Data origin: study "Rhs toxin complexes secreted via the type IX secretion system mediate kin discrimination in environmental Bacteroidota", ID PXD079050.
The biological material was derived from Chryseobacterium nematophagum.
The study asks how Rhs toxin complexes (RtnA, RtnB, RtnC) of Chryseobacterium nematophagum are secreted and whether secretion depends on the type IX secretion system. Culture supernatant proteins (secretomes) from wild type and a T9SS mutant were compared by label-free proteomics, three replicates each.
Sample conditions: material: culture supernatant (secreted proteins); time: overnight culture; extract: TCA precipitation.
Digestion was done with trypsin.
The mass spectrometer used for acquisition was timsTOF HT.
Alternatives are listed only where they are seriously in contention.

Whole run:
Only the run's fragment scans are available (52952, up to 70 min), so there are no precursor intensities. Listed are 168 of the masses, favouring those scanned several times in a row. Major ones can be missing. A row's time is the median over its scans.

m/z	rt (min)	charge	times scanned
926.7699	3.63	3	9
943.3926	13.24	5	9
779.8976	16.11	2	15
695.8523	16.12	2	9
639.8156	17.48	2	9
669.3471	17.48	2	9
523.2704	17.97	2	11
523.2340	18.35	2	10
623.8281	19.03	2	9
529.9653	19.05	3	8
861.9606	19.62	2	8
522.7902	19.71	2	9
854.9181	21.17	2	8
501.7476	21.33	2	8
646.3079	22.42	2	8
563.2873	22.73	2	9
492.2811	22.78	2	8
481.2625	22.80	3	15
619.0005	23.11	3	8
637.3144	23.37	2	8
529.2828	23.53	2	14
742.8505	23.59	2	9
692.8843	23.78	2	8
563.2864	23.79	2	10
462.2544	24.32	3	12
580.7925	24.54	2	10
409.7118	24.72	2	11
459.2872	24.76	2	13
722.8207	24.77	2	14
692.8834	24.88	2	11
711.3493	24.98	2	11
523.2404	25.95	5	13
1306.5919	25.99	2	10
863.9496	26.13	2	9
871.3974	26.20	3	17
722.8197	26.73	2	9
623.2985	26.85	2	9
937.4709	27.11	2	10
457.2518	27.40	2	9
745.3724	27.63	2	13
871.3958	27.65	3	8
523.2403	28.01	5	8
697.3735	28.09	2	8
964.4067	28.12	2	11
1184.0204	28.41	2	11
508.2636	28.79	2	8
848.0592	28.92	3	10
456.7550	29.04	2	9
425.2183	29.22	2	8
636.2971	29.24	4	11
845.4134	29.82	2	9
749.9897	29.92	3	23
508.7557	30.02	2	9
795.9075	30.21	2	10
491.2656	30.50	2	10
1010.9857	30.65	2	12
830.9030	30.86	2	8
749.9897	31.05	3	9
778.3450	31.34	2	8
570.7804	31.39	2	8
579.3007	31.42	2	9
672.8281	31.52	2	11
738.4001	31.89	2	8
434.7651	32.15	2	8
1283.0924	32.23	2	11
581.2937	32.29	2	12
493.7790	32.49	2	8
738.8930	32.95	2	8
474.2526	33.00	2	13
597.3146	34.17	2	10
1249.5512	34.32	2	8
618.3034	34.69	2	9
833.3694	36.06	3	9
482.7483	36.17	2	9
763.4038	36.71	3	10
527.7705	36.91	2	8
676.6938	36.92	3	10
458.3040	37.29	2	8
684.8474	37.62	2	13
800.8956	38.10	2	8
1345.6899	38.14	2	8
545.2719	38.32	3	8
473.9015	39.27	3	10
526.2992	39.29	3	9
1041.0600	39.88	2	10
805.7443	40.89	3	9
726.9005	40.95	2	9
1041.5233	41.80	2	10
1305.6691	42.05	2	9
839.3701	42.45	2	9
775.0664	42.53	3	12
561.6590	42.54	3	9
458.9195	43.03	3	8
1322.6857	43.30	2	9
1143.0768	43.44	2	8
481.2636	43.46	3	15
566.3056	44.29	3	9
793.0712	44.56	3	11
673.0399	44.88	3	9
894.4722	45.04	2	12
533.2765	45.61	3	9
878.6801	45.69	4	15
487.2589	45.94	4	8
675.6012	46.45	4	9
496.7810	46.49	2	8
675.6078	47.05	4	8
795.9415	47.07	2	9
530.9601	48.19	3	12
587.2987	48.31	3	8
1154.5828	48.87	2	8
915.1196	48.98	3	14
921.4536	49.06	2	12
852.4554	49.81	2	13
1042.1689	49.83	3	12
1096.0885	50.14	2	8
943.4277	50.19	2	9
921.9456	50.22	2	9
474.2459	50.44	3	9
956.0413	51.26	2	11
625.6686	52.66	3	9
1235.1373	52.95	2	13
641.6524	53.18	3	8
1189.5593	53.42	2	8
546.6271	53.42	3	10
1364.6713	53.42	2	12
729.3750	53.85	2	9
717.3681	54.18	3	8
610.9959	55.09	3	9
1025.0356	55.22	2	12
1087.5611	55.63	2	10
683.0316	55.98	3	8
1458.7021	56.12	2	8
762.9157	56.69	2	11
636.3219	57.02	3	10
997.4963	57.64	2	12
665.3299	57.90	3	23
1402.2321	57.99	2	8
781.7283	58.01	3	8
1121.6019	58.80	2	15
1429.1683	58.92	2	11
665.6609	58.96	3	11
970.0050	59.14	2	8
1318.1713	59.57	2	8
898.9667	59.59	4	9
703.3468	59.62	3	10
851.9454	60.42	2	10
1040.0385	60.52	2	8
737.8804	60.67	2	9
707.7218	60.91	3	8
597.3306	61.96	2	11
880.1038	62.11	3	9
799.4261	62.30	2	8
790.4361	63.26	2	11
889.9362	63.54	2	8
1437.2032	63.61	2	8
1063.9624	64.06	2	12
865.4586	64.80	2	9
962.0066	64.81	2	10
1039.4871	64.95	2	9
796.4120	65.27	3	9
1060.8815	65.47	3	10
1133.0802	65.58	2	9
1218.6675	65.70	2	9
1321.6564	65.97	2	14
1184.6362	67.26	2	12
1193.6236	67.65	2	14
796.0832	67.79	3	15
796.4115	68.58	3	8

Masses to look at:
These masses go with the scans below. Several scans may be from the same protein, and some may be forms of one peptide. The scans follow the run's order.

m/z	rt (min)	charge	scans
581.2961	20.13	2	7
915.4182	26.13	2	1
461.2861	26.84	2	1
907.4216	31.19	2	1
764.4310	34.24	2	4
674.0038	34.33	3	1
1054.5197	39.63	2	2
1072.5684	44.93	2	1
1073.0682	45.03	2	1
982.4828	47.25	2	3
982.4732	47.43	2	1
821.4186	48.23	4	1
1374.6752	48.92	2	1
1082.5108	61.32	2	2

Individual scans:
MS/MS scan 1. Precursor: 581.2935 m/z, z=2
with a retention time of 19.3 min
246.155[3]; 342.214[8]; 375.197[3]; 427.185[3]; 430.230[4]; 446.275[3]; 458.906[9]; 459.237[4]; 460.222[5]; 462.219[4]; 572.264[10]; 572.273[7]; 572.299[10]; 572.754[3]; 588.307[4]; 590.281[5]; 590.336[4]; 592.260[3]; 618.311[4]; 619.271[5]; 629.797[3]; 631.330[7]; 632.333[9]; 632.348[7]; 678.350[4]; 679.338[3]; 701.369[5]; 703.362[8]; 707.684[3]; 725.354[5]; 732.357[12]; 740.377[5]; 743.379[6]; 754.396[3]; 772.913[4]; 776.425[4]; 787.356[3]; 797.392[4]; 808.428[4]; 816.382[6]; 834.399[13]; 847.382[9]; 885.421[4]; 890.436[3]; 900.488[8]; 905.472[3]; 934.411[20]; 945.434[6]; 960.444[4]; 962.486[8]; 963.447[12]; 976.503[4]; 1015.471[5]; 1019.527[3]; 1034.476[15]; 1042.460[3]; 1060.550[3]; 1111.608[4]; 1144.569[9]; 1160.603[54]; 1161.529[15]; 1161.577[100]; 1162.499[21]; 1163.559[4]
Labelled peaks: 632.333 y5 | 703.362 y6 +A | 787.356 b8 | 572.273 prec-NH3(2+)
Possible sequences: {"IDGATAEELNK isolated at M+1": "50%", "TLGSAVEEEAR": "5%"}
Protein: Bifunctional purine biosynthesis protein PurH (purH, A0A3M7LAK7), if the peptide is right

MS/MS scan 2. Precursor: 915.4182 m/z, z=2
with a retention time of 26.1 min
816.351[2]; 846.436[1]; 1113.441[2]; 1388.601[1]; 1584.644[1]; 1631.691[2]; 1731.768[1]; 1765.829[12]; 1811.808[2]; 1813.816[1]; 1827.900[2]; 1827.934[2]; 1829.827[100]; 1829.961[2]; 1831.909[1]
Labelled peaks: 1113.441 y9 | 1388.601 y11 +FK | 1631.691 y13 +NE | 816.351 y13(2+) | 846.436 b7 | 1584.644 b13 | 1829.827 prec
Possible sequences: {"VVNEFKEEM[+15.9949]AC[+57.0215]C[+57.0215]AVK": "90%"}
Protein: Bifunctional purine biosynthesis protein PurH (purH, A0A3M7LAK7)

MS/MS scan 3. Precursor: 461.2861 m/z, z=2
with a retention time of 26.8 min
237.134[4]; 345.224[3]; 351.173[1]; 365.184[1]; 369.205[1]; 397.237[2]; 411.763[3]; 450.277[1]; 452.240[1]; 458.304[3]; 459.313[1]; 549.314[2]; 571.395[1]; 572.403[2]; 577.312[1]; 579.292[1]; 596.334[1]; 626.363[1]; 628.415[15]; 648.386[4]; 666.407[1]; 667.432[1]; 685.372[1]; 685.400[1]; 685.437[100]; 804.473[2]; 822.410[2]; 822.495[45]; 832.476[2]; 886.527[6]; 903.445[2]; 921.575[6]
Labelled peaks: 345.224 y3 +AVR | 458.304 y4 +L | 571.395 y5 +L | 628.415 y6 +G | 685.437 y7 +G | 822.495 y8 +H | 237.134 b2 +VH | 351.173 b4 +GG | 648.386 b7 +LLA
Possible sequences: {"VHGGLLAVR": "99%"}
Protein: Bifunctional purine biosynthesis protein PurH (purH, A0A3M7LAK7)

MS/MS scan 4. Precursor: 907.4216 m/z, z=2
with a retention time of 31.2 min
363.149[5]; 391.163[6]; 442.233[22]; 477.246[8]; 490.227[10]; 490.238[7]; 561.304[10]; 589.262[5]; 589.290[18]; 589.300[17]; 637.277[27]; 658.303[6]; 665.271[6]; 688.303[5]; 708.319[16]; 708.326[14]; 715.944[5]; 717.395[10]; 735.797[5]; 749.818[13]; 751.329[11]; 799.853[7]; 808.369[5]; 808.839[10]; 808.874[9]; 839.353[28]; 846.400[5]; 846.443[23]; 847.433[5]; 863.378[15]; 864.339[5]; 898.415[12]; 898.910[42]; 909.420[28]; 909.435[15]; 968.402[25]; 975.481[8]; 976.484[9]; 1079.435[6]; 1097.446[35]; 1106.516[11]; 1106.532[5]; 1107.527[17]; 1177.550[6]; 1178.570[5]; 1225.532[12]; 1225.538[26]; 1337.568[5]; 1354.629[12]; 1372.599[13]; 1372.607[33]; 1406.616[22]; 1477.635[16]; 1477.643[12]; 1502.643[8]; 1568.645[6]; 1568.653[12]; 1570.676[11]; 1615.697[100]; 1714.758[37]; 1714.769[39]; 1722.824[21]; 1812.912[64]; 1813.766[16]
Relative to scan 2, the neutral mass is about 15.99 Da lighter. Shared peaks include scan 2's b7. Moved by the same mass: that scan's b13 to 1568.653, y9 to 1097.446, y11 to 1372.607, y13 to 1615.697.
Labelled peaks: 477.246 y4 | 637.277 y5 +C[+57.0215] | 708.319 y6 +A | 839.353 y7 +M | 968.402 y8 +E | 1097.446 y9 +E | 1225.538 y10 +K | 1372.607 y11 +F | 751.329 y12(2+) +E | 1615.697 y13 +N | 1714.758 y14 +V | 442.233 b4 | 589.300 b5 +F | 717.395 b6 +K | 846.443 b7 +E | 975.481 b8 +E | 1106.516 b9 +M | 1177.550 b10 +A | 589.290 b10(2+) | 1337.568 b11 +C[+57.0215] | 1568.653 b13 +C[+57.0215]A | 1079.435 y9-H2O | 561.304 a5 | 898.415 prec-H2O(2+) | 898.910 prec-NH3(2+) | 391.163 int NEF | 490.227 int VNEF | 976.484 b8+i
Possible sequences: {"VVNEFKEEMAC[+57.0215]C[+57.0215]AVK": "99%"}
Protein: Bifunctional purine biosynthesis protein PurH (purH, A0A3M7LAK7)

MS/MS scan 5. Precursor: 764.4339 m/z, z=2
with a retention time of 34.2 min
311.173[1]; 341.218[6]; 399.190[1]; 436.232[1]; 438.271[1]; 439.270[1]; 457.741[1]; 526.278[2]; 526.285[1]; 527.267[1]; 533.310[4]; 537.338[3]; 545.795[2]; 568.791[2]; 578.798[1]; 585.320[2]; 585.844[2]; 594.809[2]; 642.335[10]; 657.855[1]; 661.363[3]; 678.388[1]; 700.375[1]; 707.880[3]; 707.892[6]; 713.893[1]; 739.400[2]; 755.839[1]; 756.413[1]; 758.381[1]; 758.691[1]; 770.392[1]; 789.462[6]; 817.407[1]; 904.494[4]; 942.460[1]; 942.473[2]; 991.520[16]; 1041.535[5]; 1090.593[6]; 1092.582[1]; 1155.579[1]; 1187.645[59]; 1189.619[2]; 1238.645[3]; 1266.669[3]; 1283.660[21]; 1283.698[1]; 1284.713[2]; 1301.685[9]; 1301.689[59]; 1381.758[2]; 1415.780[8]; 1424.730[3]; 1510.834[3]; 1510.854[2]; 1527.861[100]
Labelled peaks: 533.310 y4 | 661.363 y5 +Q | 789.462 y6 +K | 904.494 y7 +D | 991.520 y8 +S | 1090.593 y9 +V | 545.795 y9(2+) | 1187.645 y10 +P | 1301.685 y11 +N | 707.892 y12(2+) +I | 341.218 b3 +IIN | 438.271 b4 +P | 537.338 b5 +V | 739.400 b7 +SD | 1381.758 b12 | 585.320 y10-H2O(2+) | 1283.660 y11-H2O | 642.335 y11-H2O(2+) | 1527.861 prec | 311.173 int NPV | 399.190 int PVSD
Possible sequences: {"IINPVSDKQTWVK": "99%"}
Protein: Bifunctional purine biosynthesis protein PurH (purH, A0A3M7LAK7)

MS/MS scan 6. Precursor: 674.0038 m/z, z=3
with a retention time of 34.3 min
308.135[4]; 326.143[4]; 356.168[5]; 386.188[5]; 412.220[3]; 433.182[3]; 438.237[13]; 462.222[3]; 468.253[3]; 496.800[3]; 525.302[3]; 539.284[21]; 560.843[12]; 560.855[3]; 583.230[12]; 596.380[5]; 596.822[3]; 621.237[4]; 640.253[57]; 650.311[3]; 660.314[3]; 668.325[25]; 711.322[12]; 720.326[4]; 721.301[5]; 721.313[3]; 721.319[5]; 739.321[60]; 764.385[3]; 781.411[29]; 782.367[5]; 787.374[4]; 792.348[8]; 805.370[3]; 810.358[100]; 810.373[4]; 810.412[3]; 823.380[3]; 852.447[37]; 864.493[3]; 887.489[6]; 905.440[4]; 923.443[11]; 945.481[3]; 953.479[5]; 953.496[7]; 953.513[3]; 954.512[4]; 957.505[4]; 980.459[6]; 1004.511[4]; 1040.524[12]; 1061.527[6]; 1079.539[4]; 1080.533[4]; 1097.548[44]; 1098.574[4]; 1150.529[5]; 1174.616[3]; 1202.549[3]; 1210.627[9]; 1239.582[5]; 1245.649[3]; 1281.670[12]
Labelled peaks: 438.237 y3 +YQK | 539.284 y4 +T | 668.325 y5 +E | 781.411 y6 +L | 852.447 y7 +A | 953.496 y8 +T | 1040.524 y9 +S | 1097.548 y10 +G | 1210.627 y11 +I | 1281.670 y12 +A | 326.143 b3 +HST | 583.230 b5 +PC[+57.0215] | 640.253 b6 +G | 739.321 b7 +V | 810.358 b8 +A | 923.443 b9 +I | 462.222 b9(2+) | 980.459 b10 +G | 1239.582 b13 +STA | 650.311 y5-H2O | 764.385 y6-NH3 | 1079.539 y10-H2O | 1080.533 y10-NH3 | 308.135 b3-H2O | 721.313 b7-H2O | 792.348 b8-H2O | 905.440 b9-H2O | 1150.529 b12-H2O | 711.322 a7 | 782.367 a8
Possible sequences: {"HSTPC[+57.0215]GVAIGSTALETYQK": "99%"}
Protein: Bifunctional purine biosynthesis protein PurH (purH, A0A3M7LAK7)

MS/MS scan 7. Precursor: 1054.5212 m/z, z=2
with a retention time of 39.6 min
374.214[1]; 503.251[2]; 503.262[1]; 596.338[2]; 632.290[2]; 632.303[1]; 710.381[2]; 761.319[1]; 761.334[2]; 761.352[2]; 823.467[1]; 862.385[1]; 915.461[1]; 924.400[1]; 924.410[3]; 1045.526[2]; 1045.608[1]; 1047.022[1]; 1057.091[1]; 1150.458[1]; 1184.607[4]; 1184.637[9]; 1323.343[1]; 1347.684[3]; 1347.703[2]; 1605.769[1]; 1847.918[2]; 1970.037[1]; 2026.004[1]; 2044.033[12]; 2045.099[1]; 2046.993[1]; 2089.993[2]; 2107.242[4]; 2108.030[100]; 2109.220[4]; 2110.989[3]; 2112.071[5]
Labelled peaks: 596.338 y5 | 710.381 y6 +N | 823.467 y7 +L | 1184.637 y10 +PTY | 1347.703 y11 +Y | 1605.769 y13 +EE | 1847.918 y15 +LE | 374.214 b3 +M[+15.9949]LL | 503.251 b4 +E | 632.290 b5 +E | 761.334 b6 +E | 924.400 b7 +Y | 915.461 y15-H2O(2+) | 1045.526 prec-H2O(2+) | 2108.030 prec
Possible sequences: {"M[+15.9949]LLEEEYPTYLNASYKK": "99%"}
Protein: Bifunctional purine biosynthesis protein PurH (purH, A0A3M7LAK7)

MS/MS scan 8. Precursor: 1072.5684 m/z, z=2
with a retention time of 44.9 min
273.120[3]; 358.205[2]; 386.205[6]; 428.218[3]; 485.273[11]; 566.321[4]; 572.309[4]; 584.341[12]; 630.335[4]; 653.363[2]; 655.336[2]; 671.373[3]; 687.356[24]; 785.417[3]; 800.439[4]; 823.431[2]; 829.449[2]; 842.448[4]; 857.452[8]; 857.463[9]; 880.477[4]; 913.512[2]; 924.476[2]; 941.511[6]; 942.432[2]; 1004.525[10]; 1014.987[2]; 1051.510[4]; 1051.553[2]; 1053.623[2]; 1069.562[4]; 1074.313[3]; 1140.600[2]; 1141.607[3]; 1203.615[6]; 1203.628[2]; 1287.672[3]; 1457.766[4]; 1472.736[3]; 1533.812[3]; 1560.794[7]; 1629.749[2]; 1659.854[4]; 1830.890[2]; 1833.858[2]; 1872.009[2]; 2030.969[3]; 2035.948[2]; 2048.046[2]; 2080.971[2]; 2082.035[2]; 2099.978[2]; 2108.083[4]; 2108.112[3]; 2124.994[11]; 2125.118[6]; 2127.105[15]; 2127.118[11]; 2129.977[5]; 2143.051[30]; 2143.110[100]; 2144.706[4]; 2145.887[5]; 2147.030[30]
Labelled peaks: 630.335 y6 | 687.356 y7 +G | 800.439 y8 +I | 857.463 y9 +G | 1004.525 y10 +F | 1203.628 y12 +QA | 1560.794 y16 | 1659.854 y17 +V | 1872.009 y19 +IV | 273.120 b3 +SNA | 386.205 b4 +I | 485.273 b5 +V | 584.341 b6 +V | 671.373 b7 +S | 785.417 b8 +N | 842.448 b9 +G | 941.511 b10 +V | 1069.562 b11 +Q | 1140.600 b12 +A | 1287.672 b13 +F | 1457.766 b15 +GI | 653.363 b7-H2O | 924.476 b10-NH3 | 1051.553 b11-H2O | 913.512 a10
Possible sequences: {"SNAIVVSNGVQAFGIGGGQVNR": "99%"}
Protein: Bifunctional purine biosynthesis protein PurH (purH, A0A3M7LAK7)

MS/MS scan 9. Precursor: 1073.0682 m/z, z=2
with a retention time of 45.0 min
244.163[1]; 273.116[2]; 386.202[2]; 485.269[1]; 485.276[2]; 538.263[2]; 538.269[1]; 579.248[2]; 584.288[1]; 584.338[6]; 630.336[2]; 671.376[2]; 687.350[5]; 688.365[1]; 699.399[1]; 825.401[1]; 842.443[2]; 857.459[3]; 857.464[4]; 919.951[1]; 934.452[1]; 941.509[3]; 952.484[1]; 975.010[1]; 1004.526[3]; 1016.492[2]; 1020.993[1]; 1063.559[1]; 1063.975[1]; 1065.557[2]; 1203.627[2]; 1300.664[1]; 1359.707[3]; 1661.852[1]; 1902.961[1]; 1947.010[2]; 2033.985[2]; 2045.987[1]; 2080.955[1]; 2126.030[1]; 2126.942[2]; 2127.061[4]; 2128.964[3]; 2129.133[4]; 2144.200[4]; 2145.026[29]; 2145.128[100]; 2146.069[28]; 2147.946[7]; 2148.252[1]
Labelled peaks: 630.336 y6 | 687.350 y7 +G | 857.459 y9 +GI | 1004.526 y10 +F | 1203.627 y12 +QA | 1359.707 y14 +GV | 273.116 b3 +SNA | 386.202 b4 +I | 485.269 b5 +V | 584.338 b6 +V | 671.376 b7 +S | 842.443 b9 +NG | 941.509 b10 +V | 825.401 b9-NH3 | 1063.559 prec-H2O(2+)
Possible sequences: {"SNAIVVSNGVQAFGIGGGQVNR isolated at M+1": "90%"}
Protein: Bifunctional purine biosynthesis protein PurH (purH, A0A3M7LAK7)

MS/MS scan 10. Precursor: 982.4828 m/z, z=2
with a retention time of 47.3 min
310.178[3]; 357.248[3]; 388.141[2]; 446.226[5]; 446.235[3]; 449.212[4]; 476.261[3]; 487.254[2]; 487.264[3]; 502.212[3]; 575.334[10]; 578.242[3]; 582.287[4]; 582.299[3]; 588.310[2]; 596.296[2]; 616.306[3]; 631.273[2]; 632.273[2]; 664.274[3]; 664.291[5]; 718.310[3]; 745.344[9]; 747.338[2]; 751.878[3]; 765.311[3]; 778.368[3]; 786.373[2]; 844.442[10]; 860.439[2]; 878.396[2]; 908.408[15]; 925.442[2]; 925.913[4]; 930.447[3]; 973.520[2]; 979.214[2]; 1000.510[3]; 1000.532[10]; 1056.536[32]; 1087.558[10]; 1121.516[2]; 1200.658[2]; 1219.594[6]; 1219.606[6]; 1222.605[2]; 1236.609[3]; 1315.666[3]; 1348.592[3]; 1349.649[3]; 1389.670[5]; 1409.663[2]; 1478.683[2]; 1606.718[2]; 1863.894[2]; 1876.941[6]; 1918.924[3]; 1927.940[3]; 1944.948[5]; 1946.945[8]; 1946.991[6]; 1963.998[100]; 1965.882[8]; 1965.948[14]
Labelled peaks: 310.178 y2 +YK | 582.287 y5 +NAS | 1056.536 y9 | 1219.594 y10 +Y | 1606.718 y13 +EEE | 487.254 b4 | 616.306 b5 +E | 745.344 b6 +E | 908.408 b7 +Y | 1478.683 b12-H2O | 588.310 a5
Possible sequences: {"MLLEEEYPTYLNASYK": "90%"}
Protein: Bifunctional purine biosynthesis protein PurH (purH, A0A3M7LAK7)

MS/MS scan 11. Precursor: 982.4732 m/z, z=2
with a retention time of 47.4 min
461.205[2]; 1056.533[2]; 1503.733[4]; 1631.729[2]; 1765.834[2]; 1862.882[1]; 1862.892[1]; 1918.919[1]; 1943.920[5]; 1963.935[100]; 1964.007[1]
Labelled peaks: 1056.533 y9 | 1963.935 prec
Possible sequences: {"MLLEEEYPTYLNASYK": "60%"}
Protein: Bifunctional purine biosynthesis protein PurH (purH, A0A3M7LAK7), if the peptide is right

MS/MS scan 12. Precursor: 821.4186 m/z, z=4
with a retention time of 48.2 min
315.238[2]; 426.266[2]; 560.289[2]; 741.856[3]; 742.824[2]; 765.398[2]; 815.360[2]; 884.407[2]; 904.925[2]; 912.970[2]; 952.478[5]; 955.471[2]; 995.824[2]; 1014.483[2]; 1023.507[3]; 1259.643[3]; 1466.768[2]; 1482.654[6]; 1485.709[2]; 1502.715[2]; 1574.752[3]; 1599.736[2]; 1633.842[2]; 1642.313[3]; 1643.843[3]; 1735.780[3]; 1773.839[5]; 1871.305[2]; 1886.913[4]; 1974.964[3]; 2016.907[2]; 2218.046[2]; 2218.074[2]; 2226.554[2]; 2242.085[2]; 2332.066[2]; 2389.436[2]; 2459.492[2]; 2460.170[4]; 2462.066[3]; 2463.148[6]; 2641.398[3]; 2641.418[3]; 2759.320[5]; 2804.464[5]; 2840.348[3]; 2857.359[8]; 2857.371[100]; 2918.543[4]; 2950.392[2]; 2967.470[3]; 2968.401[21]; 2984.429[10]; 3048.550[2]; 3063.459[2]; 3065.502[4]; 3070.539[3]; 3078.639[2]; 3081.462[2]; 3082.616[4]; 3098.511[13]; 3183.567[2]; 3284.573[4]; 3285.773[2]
Labelled peaks: 952.478 y8 | 1259.643 y11 +HGI | 1502.715 y13 +NE | 1773.839 y16 +EAA | 1886.913 y17 +I | 2332.066 y21 | 2460.170 y22 +K | 2857.359 y27 | 995.824 y28(3+) +Q | 3098.511 y29 +I | 426.266 b4 | 2218.074 b22 | 1485.709 y13-NH3 | 2840.348 y27-NH3 | 2968.401 y28-NH3 | 3081.462 y29-NH3
Possible sequences: {"AIIQPGGSVKDQDSIEAANEHGIPMMFTGIR": "90%"}
Protein: Bifunctional purine biosynthesis protein PurH (purH, A0A3M7LAK7)

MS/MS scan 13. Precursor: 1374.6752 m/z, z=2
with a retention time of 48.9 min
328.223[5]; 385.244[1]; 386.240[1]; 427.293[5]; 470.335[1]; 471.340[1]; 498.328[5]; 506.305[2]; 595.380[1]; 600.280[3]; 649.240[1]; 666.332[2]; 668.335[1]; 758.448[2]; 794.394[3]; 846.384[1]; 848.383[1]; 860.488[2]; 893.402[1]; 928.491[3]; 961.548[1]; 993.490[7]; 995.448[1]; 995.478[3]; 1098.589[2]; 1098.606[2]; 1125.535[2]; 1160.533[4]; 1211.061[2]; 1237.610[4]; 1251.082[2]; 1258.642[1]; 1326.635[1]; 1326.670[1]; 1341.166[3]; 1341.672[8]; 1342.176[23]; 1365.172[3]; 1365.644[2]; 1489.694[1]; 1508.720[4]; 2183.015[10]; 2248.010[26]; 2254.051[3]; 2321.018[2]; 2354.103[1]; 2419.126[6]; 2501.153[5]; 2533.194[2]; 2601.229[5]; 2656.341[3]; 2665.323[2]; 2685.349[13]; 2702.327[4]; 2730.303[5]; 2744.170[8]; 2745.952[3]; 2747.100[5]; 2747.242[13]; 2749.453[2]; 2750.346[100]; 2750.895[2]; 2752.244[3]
Labelled peaks: no ion series assigned
Possible sequences: no confident match

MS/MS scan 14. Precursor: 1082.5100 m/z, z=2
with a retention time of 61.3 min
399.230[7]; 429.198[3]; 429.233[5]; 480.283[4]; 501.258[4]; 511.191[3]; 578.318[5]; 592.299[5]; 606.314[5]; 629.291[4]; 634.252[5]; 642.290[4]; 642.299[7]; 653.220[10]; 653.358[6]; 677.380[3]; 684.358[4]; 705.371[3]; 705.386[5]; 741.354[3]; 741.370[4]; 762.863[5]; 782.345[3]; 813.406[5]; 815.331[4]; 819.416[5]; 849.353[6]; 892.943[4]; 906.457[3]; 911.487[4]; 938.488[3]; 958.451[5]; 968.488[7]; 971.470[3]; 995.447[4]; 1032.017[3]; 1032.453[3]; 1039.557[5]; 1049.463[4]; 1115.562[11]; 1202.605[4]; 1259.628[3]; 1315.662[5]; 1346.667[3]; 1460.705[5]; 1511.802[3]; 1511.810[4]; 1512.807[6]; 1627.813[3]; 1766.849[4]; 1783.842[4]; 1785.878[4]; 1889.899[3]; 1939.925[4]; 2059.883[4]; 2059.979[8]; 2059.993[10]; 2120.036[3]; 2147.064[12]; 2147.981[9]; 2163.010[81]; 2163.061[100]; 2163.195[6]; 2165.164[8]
Labelled peaks: 642.290 y5 | 741.354 y6 +V | 968.488 y9 +GGI | 1115.562 y10 +F | 1315.662 y12 +SI | 1511.802 y14 +PV | 958.451 y17(2+) +EC[+57.0215]D | 653.220 b5 | 849.353 b7 +PV | 1049.463 b9 +SI | 606.314 y11-NH3(2+) | 1512.807 y14+i
Possible sequences: {"TFEC[+57.0215]DPVSIFGGIVAM[+15.9949]NYK": "90%"}
Protein: Bifunctional purine biosynthesis protein PurH (purH, A0A3M7LAK7)
Looks chimeric with: IYTDLVNSGYTGVQATYTAK, 2+, precursor 1083.04. Ions: 705.386 b6 | 906.457 b8 | 1202.605 y11 | 1259.628 y12 | 1346.667 y13 | 1460.705 y14

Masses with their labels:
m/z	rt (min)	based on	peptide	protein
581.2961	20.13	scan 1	IDGATAEELNK isolated at M+1 (only a guess)	purH, if the peptide is right
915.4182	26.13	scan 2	VVNEFKEEM[+15.9949]AC[+57.0215]C[+57.0215]AVK	purH
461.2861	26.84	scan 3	VHGGLLAVR	purH
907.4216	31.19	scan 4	VVNEFKEEMAC[+57.0215]C[+57.0215]AVK	purH
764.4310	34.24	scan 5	IINPVSDKQTWVK	purH
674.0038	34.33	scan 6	HSTPC[+57.0215]GVAIGSTALETYQK	purH
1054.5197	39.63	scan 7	M[+15.9949]LLEEEYPTYLNASYKK	purH
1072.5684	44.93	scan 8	SNAIVVSNGVQAFGIGGGQVNR	purH
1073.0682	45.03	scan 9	SNAIVVSNGVQAFGIGGGQVNR isolated at M+1	purH
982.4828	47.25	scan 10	MLLEEEYPTYLNASYK	purH
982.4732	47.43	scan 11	MLLEEEYPTYLNASYK (uncertain)	purH, if the peptide is right
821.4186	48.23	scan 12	AIIQPGGSVKDQDSIEAANEHGIPMMFTGIR	purH
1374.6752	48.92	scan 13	unassigned	-
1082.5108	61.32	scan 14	TFEC[+57.0215]DPVSIFGGIVAM[+15.9949]NYK	purH

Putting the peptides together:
- Scans 2, 3, 4, 5, 6, 7, 8, 9, 10, 12 and 14: 9 peptides of Bifunctional purine biosynthesis protein PurH (purH, A0A3M7LAK7). These scans cover residues 71-79, 189-205, 256-308, 349-361, 407-428 and 471-501 of its 505 residues. Scans 1 and 11 may belong here too.